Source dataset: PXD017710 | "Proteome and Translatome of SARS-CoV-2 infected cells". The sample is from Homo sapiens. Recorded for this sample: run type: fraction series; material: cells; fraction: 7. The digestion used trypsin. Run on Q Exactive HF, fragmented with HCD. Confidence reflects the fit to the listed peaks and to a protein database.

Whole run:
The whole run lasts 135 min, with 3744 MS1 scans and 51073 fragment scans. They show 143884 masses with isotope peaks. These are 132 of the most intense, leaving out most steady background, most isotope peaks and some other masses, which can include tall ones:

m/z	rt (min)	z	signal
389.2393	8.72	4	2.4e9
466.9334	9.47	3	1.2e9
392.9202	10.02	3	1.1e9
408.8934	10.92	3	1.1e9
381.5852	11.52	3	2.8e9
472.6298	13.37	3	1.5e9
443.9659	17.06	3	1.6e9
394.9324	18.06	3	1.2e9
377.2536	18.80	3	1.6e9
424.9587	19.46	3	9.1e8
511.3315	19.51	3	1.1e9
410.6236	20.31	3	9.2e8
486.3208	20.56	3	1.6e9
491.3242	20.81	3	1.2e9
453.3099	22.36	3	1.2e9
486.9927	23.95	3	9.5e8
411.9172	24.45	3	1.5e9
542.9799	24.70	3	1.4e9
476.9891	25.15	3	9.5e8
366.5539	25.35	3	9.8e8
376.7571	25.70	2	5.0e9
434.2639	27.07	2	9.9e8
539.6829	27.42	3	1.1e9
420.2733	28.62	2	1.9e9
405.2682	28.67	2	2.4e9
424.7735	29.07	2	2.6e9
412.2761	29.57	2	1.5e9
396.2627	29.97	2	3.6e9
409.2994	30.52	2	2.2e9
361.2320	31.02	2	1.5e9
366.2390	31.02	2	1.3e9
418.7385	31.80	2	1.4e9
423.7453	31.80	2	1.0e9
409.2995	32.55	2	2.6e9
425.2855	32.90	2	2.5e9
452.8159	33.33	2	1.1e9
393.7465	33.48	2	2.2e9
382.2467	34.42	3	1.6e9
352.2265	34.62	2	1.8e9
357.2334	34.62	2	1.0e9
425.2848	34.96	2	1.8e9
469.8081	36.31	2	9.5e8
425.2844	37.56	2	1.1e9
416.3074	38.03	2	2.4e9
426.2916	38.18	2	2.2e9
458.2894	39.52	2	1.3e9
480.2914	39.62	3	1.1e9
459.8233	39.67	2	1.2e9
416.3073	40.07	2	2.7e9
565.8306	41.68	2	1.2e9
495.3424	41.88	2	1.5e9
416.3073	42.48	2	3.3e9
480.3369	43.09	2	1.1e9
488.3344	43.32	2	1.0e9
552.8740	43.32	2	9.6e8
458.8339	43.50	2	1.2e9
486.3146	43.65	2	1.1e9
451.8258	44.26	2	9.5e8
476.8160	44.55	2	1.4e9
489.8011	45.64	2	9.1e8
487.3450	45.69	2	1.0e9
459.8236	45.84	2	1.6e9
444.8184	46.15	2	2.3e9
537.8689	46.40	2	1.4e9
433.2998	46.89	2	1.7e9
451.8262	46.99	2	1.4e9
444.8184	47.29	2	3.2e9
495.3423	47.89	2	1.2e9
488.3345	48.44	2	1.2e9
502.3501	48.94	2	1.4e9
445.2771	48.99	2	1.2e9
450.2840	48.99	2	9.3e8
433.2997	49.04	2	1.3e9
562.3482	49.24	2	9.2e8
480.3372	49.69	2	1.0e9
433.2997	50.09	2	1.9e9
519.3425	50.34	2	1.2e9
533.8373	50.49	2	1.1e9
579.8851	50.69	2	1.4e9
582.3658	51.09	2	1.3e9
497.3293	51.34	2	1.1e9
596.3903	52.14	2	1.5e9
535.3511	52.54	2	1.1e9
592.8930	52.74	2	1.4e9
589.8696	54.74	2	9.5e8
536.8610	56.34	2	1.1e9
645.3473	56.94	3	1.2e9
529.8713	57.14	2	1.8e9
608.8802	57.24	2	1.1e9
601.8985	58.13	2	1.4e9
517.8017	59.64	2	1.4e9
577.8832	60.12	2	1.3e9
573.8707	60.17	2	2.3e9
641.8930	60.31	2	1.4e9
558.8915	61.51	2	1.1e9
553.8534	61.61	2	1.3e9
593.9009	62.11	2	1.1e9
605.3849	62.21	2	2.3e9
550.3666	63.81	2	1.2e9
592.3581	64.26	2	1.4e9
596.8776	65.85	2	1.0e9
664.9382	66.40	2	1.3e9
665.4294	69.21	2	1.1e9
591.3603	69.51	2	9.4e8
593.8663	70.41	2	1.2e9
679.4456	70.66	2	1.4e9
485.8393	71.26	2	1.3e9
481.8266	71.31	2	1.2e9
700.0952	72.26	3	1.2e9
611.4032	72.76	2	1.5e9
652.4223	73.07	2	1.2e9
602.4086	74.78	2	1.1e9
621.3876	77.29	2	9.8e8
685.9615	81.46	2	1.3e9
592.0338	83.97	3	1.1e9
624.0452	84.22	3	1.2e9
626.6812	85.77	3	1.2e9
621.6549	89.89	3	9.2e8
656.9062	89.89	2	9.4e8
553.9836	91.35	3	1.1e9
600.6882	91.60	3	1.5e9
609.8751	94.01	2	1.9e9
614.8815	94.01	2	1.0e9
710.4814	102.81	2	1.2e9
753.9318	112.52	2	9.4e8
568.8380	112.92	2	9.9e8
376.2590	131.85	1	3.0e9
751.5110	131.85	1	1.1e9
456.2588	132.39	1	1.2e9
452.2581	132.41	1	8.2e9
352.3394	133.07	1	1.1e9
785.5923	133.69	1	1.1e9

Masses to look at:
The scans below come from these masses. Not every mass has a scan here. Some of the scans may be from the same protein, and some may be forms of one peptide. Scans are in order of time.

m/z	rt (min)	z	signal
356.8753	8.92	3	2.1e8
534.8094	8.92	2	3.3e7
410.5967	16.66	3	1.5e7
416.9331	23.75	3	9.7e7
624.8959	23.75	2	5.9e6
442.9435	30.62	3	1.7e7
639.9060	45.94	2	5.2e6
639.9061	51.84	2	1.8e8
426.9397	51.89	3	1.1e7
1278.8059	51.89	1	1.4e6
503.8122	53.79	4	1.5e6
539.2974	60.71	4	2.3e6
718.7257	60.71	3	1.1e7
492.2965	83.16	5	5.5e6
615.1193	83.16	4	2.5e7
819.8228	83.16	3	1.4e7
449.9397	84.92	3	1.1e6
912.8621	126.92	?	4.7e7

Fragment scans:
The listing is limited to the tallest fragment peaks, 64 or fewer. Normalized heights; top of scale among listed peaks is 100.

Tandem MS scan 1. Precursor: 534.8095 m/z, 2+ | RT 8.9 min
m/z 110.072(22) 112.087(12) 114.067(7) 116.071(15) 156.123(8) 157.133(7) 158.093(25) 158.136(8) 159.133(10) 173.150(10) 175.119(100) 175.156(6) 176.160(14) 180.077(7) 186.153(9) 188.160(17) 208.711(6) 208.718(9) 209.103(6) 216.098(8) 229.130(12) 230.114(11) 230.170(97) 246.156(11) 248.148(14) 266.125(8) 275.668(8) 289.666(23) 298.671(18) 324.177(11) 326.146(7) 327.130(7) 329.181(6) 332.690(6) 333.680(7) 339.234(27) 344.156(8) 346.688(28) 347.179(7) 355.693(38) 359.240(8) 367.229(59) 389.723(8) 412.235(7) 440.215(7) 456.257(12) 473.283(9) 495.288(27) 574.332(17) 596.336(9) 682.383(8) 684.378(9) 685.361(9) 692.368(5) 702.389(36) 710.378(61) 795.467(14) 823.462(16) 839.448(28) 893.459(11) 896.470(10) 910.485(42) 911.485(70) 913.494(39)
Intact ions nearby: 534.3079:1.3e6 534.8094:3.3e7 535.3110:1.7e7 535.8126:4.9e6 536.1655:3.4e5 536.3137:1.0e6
Top hit: [+229.1629]-HQTNLAR, 99%
Source protein: Splicing factor 3A subunit 2 (SF3A2, Q15428)
Matched peaks: imm. H = 110.07, imm. R-NH3 = 112.09, y1-NH3 = 158.09, y1 = 175.12, internal TN = 216.10, y2-NH3 = 229.13, internal QT = 230.11, whole tag = 230.17, y2 = 246.16, internal QTN-H2O = 326.15, internal TNL = 329.18, a1 = 339.23, internal QTN = 344.16, b4-H2O(2+) = 346.69, b4-NH3(2+) = 347.18, b4(2+) = 355.69, y3 = 359.24, b1 = 367.23, b5(2+) = 412.24, y4-NH3 = 456.26, y4 = 473.28, b2 = 495.29, y5 = 574.33, b3 = 596.34, a4 = 682.38, y6-H2O = 684.38, y6-NH3 = 685.36, b4-H2O = 692.37, y6 = 702.39, b4 = 710.38, a5 = 795.47, b5 = 823.46

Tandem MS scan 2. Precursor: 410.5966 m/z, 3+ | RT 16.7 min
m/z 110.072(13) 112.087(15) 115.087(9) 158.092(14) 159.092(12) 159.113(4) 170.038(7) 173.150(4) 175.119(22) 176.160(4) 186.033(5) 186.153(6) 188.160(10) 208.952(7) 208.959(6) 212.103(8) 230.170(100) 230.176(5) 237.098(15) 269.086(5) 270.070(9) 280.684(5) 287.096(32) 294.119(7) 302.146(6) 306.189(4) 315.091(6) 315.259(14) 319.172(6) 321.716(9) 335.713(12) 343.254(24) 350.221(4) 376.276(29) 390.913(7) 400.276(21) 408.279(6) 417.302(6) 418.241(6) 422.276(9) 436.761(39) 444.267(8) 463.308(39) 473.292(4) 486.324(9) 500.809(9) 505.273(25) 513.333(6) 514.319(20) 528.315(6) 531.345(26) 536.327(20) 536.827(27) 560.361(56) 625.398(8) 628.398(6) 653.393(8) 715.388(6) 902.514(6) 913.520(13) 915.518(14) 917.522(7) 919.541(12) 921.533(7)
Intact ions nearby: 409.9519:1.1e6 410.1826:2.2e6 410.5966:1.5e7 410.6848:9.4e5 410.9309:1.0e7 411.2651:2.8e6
Top hit: [+229.1629]-LGNRPSK[+229.1629], 99%
Source protein: Phosphatase and actin regulator 2 (PHACTR2, O75167)
Matched peaks: imm. R-NH3 = 112.09, whole tag = 230.17, y3(2+) = 280.68, a1 = 315.26, b4(2+) = 335.71, b1 = 343.25, y4-NH3(2+) = 350.22, y1 = 376.28, b2 = 400.28, y6(2+) = 444.27, y2 = 463.31, a3 = 486.32, b3 = 514.32, y3 = 560.36, b4-NH3 = 653.39

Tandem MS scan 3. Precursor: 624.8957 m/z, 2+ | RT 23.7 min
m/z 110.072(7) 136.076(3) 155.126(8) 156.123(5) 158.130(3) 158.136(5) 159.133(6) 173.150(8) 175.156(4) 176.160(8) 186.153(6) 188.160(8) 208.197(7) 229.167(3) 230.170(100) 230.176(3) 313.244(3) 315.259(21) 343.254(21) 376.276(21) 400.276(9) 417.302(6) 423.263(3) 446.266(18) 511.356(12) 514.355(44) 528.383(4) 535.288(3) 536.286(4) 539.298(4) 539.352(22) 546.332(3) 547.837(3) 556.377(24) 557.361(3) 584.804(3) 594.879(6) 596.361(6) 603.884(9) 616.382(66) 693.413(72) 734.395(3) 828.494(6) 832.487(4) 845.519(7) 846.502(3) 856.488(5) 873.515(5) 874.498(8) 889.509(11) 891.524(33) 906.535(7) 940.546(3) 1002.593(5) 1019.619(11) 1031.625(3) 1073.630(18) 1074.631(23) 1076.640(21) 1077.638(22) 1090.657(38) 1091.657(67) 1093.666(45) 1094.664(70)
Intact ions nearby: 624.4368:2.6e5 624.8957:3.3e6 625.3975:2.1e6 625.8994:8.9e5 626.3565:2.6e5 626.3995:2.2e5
Top hit: [+229.1629]-IGRPGYK[+229.1629], 95%
Source protein: Splicing factor 3A subunit 2 (SF3A2, Q15428)
Matched peaks: imm. Y = 136.08, whole tag = 230.17, a1 = 315.26, b1 = 343.25, y1 = 376.28, b2 = 400.28, a3 = 528.38, b3-NH3 = 539.35, b3 = 556.38, y3 = 596.36, precursor-NH3(2+) = 616.38, y4 = 693.41, y5-NH3 = 832.49, a6 = 845.52, b6-NH3 = 856.49, b6 = 873.52, y6-NH3 = 889.51, y6 = 906.54

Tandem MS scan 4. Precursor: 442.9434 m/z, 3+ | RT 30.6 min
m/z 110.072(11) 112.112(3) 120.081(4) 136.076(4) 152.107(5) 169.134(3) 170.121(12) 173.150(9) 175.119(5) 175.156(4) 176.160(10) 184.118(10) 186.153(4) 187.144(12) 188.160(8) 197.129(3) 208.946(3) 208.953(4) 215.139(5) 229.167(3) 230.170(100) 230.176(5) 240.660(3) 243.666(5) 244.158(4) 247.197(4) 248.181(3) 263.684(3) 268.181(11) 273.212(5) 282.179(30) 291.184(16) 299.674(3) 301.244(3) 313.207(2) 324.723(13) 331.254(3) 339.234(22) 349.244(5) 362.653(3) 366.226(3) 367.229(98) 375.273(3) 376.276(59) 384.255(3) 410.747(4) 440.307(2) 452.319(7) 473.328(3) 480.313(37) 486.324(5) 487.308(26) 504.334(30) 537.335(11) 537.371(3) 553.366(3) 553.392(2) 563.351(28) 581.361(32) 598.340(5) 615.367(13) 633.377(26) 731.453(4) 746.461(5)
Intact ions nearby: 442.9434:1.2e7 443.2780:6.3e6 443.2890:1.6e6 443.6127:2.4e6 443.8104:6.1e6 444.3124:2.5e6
Top hit: [+229.1629]-HLTIEQK[+229.1629], 99%
Source protein: Pyruvate dehydrogenase phosphatase regulatory subunit, mitochondrial (PDPR, Q8NCN5)
Matched peaks: imm. H = 110.07, b1(2+) = 184.12, internal LT-CO = 187.14, internal LT-H2O = 197.13, internal LT = 215.14, whole tag = 230.17, b2(2+) = 240.66, y2-NH3(2+) = 244.16, b3-H2O(2+) = 282.18, b3(2+) = 291.18, a1 = 339.23, b1 = 367.23, y1 = 376.28, a2 = 452.32, b2 = 480.31, y2-H2O = 486.32, y2-NH3 = 487.31, y2 = 504.33, a3 = 553.37, b3-H2O = 563.35, b3 = 581.36, y3-H2O = 615.37, y3 = 633.38, y4 = 746.46

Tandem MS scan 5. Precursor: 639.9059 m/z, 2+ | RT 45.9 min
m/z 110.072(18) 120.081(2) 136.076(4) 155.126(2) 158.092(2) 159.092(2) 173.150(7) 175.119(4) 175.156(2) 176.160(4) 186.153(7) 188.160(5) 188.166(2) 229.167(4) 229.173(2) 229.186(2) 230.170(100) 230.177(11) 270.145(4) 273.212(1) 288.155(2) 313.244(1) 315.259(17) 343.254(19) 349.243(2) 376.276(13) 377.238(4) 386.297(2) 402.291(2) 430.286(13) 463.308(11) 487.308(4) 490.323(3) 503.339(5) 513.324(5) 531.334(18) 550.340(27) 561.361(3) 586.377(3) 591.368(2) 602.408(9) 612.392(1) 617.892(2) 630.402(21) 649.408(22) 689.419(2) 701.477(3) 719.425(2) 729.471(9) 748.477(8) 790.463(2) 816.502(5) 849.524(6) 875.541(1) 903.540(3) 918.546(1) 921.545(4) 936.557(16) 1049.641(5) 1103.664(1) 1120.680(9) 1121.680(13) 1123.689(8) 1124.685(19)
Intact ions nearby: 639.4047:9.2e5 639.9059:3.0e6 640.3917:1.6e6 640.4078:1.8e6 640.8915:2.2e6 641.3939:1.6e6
Top hit: [+229.1629]-ISTVVSSK[+229.1629], 99%
Source protein: Signal recognition particle 14 kDa protein (SRP14, P37108)
Matched peaks: whole tag = 230.17, internal STV-H2O = 270.15, internal STV = 288.16, a1 = 315.26, b1 = 343.25, y1 = 376.28, a2 = 402.29, b2 = 430.29, y2 = 463.31, a3 = 503.34, b3-H2O = 513.32, b3 = 531.33, y3 = 550.34, a4 = 602.41, b4-H2O = 612.39, b4 = 630.40, y4 = 649.41, a5 = 701.48, b5 = 729.47, y5 = 748.48, b6 = 816.50, y6 = 849.52, a7 = 875.54, b7 = 903.54, y7-H2O = 918.55, y7 = 936.56
Likely co-fragmented peptide: [+229.1629]-FLAQSQK[+229.1629] (2+), giving b2 = 490.32, b3 = 561.36, y3 = 591.37, b4 = 689.42, y4 = 719.43, y5 = 790.46

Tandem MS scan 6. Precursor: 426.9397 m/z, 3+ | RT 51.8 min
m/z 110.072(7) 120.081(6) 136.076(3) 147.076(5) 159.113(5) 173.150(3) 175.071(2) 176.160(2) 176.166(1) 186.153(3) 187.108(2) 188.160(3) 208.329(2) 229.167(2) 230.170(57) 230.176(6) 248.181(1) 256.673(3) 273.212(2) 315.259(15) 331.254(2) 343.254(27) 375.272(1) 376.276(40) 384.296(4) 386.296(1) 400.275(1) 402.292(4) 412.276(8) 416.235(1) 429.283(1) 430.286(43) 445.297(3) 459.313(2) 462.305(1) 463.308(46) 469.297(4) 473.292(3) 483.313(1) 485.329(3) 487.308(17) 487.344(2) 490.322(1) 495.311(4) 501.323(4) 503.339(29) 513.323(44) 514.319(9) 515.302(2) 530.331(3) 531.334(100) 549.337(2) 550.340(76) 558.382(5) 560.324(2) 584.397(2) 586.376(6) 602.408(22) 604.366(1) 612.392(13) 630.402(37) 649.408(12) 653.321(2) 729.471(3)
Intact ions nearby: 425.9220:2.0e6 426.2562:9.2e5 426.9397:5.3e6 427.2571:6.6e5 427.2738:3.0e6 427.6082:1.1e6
The same neutral mass as scan 5, at another charge, but 6 min later. Shared peaks include that scan's b2, b3, b4, b5, y1, y2, y3 and y4.
Top hit: [+229.1629]-ISTVVSSK[+229.1629], 99%
Source protein: Signal recognition particle 14 kDa protein (SRP14, P37108)
Matched peaks: internal SS-CO = 147.08, internal VS-CO = 159.11, internal SS = 175.07, internal VS = 187.11, whole tag = 230.17, a1 = 315.26, b1 = 343.25, y1 = 376.28, a2 = 402.29, b2-H2O = 412.28, b2 = 430.29, y2-H2O = 445.30, y2 = 463.31, a3 = 503.34, b3-H2O = 513.32, b3 = 531.33, y3 = 550.34, a4 = 602.41, b4-H2O = 612.39, b4 = 630.40, y4 = 649.41, b5 = 729.47

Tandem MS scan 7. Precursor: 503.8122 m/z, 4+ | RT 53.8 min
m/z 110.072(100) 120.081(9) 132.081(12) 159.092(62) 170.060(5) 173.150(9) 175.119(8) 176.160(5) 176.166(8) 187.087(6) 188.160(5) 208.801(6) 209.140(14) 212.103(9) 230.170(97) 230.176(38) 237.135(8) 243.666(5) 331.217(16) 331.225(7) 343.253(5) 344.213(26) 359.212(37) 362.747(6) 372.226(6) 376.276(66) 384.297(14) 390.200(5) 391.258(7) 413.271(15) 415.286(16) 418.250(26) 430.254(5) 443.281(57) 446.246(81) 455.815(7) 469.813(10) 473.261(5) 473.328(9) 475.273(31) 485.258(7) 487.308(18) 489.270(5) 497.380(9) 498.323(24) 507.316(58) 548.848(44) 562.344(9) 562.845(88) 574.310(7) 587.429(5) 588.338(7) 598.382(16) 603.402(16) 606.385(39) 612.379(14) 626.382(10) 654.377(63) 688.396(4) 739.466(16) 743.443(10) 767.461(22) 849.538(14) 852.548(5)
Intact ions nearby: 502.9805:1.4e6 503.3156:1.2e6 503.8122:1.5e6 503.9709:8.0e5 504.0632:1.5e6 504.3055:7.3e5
Top hit: [+229.1629]-K[+229.1629]HTLGEVWVQK[+229.1629], 99%
Source protein: 60S ribosomal export protein NMD3 (NMD3, Q96D46)
Matched peaks: imm. H = 110.07, imm. W = 159.09, whole tag = 230.17, b2(2+) = 362.75, y1 = 376.28, b3(2+) = 413.27, b4(2+) = 469.81, y2-NH3 = 487.31, b5(2+) = 498.32, b6(2+) = 562.85, b1 = 587.43, y3 = 603.40, b7(2+) = 612.38
Likely co-fragmented peptide: [+229.1629]-NVPNLHVMK[+229.1629] (3+), giving b2 = 443.28, y2 = 507.32, y3 = 606.39, b4 = 654.38, y4 = 743.44, b5 = 767.46

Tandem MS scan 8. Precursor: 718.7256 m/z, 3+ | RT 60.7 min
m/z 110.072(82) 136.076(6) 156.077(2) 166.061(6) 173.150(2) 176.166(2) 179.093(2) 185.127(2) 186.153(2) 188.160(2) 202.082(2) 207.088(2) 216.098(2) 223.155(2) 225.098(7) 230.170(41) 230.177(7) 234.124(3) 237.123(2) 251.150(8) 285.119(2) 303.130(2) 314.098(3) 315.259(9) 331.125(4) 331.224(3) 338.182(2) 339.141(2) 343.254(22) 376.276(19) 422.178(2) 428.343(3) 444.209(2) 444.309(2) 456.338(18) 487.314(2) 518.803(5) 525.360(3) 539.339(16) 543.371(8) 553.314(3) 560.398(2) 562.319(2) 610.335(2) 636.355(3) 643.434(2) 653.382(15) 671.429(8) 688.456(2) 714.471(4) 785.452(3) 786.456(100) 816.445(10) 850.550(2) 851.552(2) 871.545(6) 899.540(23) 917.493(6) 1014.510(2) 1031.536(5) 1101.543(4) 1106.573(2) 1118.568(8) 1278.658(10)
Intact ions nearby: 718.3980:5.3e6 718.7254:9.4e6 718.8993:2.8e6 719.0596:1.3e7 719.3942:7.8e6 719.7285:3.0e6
Top hit: [+229.1629]-LISQDIHSNTYNYK[+229.1629], 99%
Source protein: 60S ribosomal export protein NMD3 (NMD3, Q96D46)
Matched peaks: imm. H = 110.07, imm. Y = 136.08, internal SN = 202.08, internal HS-H2O = 207.09, internal SQ = 216.10, internal IH-CO = 223.16, internal HS = 225.10, whole tag = 230.17, internal IH = 251.15, internal SNT-H2O = 285.12, internal SNT = 303.13, a1 = 315.26, internal SQD = 331.13, internal IHS = 338.18, internal HSN = 339.14, b1 = 343.25, y1 = 376.28, a2 = 428.34, internal ISQD = 444.21, b2 = 456.34, b7(2+) = 518.80, b3-H2O = 525.36, y2 = 539.34, b3 = 543.37, b8-H2O(2+) = 553.31, b8(2+) = 562.32, b9-H2O(2+) = 610.34, y3-NH3 = 636.36, a4 = 643.43, y3 = 653.38, b4 = 671.43, b5 = 786.46, y4 = 816.45, a6 = 871.55, b6 = 899.54, y5 = 917.49, y6-NH3 = 1014.51, y6 = 1031.54, y7-NH3 = 1101.54, y7 = 1118.57

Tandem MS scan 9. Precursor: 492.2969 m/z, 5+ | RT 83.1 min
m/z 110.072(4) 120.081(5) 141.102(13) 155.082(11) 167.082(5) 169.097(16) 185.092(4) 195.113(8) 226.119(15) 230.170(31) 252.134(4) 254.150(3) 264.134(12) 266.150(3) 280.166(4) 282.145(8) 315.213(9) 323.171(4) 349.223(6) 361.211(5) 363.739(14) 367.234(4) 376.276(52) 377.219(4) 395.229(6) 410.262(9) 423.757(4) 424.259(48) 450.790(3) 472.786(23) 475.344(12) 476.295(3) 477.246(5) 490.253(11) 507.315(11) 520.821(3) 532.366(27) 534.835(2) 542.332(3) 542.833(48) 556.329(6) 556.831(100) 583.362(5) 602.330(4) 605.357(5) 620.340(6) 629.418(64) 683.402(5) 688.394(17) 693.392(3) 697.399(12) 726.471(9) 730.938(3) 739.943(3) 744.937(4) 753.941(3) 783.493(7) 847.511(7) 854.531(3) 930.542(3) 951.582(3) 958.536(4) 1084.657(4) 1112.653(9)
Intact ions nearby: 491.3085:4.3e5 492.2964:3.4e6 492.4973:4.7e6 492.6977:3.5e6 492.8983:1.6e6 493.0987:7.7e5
Top hit: [+229.1629]-MEK[+229.1629]PPAPPSLPAGPPGVK[+229.1629], 99%
Source protein: Splicing factor 3A subunit 2 (SF3A2, Q15428)
Matched peaks: internal PA-CO = 141.10, internal GP = 155.08, internal PS-H2O = 167.08, internal PA = 169.10, internal PS = 185.09, internal PP = 195.11, internal PAG = 226.12, whole tag = 230.17, internal GPP = 252.13, internal PGV = 254.15, internal PPS-H2O = 264.13, internal PPA = 266.15, internal PPS = 282.15, y4(2+) = 315.21, internal PAGP = 323.17, b1 = 361.21, y5(2+) = 363.74, y1 = 376.28, internal PPSL = 395.23, b3(2+) = 424.26, b4(2+) = 472.79, y2 = 475.34, y8(2+) = 476.30, internal PAGPPG = 477.25, b2 = 490.25, y3 = 532.37, b6(2+) = 556.83, b7(2+) = 605.36, y4 = 629.42, b9-H2O(2+) = 688.39, b9(2+) = 697.40, y5 = 726.47, b10-H2O(2+) = 744.94, b10(2+) = 753.94, y6 = 783.49, b3 = 847.51, y7 = 854.53, y8 = 951.58, a6 = 1084.66, b6 = 1112.65

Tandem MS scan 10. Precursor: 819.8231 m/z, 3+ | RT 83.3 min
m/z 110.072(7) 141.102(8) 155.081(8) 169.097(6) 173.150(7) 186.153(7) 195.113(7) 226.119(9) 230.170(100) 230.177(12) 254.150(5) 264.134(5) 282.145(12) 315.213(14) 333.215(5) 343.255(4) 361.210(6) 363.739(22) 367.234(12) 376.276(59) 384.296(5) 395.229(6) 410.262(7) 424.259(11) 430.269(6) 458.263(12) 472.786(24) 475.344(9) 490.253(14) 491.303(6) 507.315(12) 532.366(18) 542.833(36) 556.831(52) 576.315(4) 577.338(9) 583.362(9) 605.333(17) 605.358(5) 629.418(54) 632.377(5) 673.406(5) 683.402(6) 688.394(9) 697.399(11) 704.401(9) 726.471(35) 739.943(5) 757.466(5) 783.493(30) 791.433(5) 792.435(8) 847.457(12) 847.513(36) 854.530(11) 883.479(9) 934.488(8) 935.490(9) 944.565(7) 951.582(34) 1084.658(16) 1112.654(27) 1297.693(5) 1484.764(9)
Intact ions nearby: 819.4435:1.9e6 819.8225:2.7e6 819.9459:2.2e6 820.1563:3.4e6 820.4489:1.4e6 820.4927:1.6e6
The same neutral mass as scan 9, in a different charge state and at about the same time. Recurring here: scan 9's y3, y4, y4(2+), y5, y5(2+), y6, y7 and y8.
Top hit: [+229.1629]-MEK[+229.1629]PPAPPSLPAGPPGVK[+229.1629], 99%
Source protein: Splicing factor 3A subunit 2 (SF3A2, Q15428)
Matched peaks: internal PA-CO = 141.10, internal GP = 155.08, internal PA = 169.10, internal PP = 195.11, internal PAG = 226.12, whole tag = 230.17, internal PGV = 254.15, internal PPS-H2O = 264.13, internal PPS = 282.15, y4(2+) = 315.21, a1 = 333.22, b1 = 361.21, y5(2+) = 363.74, y1 = 376.28, internal PPSL = 395.23, b3(2+) = 424.26, b4(2+) = 472.79, y2 = 475.34, b2 = 490.25, y3 = 532.37, b6(2+) = 556.83, b7(2+) = 605.36, y4 = 629.42, y12(2+) = 673.41, b9-H2O(2+) = 688.39, b9(2+) = 697.40, y5 = 726.47, y6 = 783.49, b3 = 847.51, y7 = 854.53, b4 = 944.57, y8 = 951.58, a6 = 1084.66, b6 = 1112.65

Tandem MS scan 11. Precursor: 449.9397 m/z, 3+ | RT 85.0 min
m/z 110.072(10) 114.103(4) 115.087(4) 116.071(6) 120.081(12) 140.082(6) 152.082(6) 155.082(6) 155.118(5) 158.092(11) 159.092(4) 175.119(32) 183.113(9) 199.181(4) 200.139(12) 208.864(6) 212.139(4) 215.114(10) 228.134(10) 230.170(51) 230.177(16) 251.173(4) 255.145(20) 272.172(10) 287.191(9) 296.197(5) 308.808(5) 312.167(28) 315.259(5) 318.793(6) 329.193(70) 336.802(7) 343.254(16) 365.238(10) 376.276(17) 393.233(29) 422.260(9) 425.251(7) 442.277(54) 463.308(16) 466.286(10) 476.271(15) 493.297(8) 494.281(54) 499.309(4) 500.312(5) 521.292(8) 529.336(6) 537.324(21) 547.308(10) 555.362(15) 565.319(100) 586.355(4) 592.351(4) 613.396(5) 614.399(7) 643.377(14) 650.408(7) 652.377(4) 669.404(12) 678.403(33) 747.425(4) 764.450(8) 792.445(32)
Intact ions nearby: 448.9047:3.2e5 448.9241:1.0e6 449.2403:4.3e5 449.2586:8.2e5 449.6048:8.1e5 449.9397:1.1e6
Top hit: [+229.1629]-YTALNLIGPR at M+1, 99%
Source protein: Pyruvate dehydrogenase phosphatase regulatory subunit, mitochondrial (PDPR, Q8NCN5)
Matched peaks: internal GP = 155.08, y1-NH3 = 158.09, y1 = 175.12, internal LN-CO = 200.14, internal LN = 228.13, whole tag = 230.17, y2-NH3 = 255.15, y2 = 272.17, y3-NH3 = 312.17, y3 = 329.19, a1 = 365.24, b1 = 393.23, y4-NH3 = 425.25, y4 = 442.28, a2 = 466.29, b2-H2O = 476.27, b2 = 494.28, a3 = 537.32, b3-H2O = 547.31, y5 = 555.36, b3 = 565.32, a4 = 650.41, y6-NH3 = 652.38, y6 = 669.40, b4 = 678.40, a5 = 764.45, b5 = 792.45

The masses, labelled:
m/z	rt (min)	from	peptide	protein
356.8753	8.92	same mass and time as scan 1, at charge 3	[+229.1629]-HQTNLAR	SF3A2
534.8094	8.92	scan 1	[+229.1629]-HQTNLAR	SF3A2
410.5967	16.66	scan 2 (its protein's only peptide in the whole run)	[+229.1629]-LGNRPSK[+229.1629]	PHACTR2 (rests on one peptide)
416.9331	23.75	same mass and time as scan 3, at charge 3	[+229.1629]-IGRPGYK[+229.1629]	SF3A2
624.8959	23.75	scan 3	[+229.1629]-IGRPGYK[+229.1629]	SF3A2
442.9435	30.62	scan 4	[+229.1629]-HLTIEQK[+229.1629]	PDPR
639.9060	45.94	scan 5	[+229.1629]-ISTVVSSK[+229.1629]	SRP14
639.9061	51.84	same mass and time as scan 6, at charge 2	[+229.1629]-ISTVVSSK[+229.1629]	SRP14
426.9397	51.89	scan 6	[+229.1629]-ISTVVSSK[+229.1629]	SRP14
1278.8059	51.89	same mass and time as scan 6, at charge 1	[+229.1629]-ISTVVSSK[+229.1629]	SRP14
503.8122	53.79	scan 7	[+229.1629]-K[+229.1629]HTLGEVWVQK[+229.1629]	NMD3
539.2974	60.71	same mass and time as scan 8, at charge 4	[+229.1629]-LISQDIHSNTYNYK[+229.1629]	NMD3
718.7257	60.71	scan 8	[+229.1629]-LISQDIHSNTYNYK[+229.1629]	NMD3
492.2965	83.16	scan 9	[+229.1629]-MEK[+229.1629]PPAPPSLPAGPPGVK[+229.1629]	SF3A2
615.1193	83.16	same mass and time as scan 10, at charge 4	[+229.1629]-MEK[+229.1629]PPAPPSLPAGPPGVK[+229.1629]	SF3A2
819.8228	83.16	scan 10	[+229.1629]-MEK[+229.1629]PPAPPSLPAGPPGVK[+229.1629]	SF3A2
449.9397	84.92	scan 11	[+229.1629]-YTALNLIGPR at M+1	PDPR
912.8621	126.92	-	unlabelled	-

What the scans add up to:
- Scans 1, 3, 9 and 10: 3 peptides of Splicing factor 3A subunit 2 (SF3A2, Q15428). These scans cover residues 78-84, 112-118 and 214-231 of its 464 residues.
- Scans 4 and 11: 2 peptides of Pyruvate dehydrogenase phosphatase regulatory subunit, mitochondrial (PDPR, Q8NCN5). These scans cover residues 94-100 and 621-630 of its 879 residues.
- Scans 7 and 8: 2 peptides of 60S ribosomal export protein NMD3 (NMD3, Q96D46). These scans cover residues 226-239 and 339-349 of its 503 residues.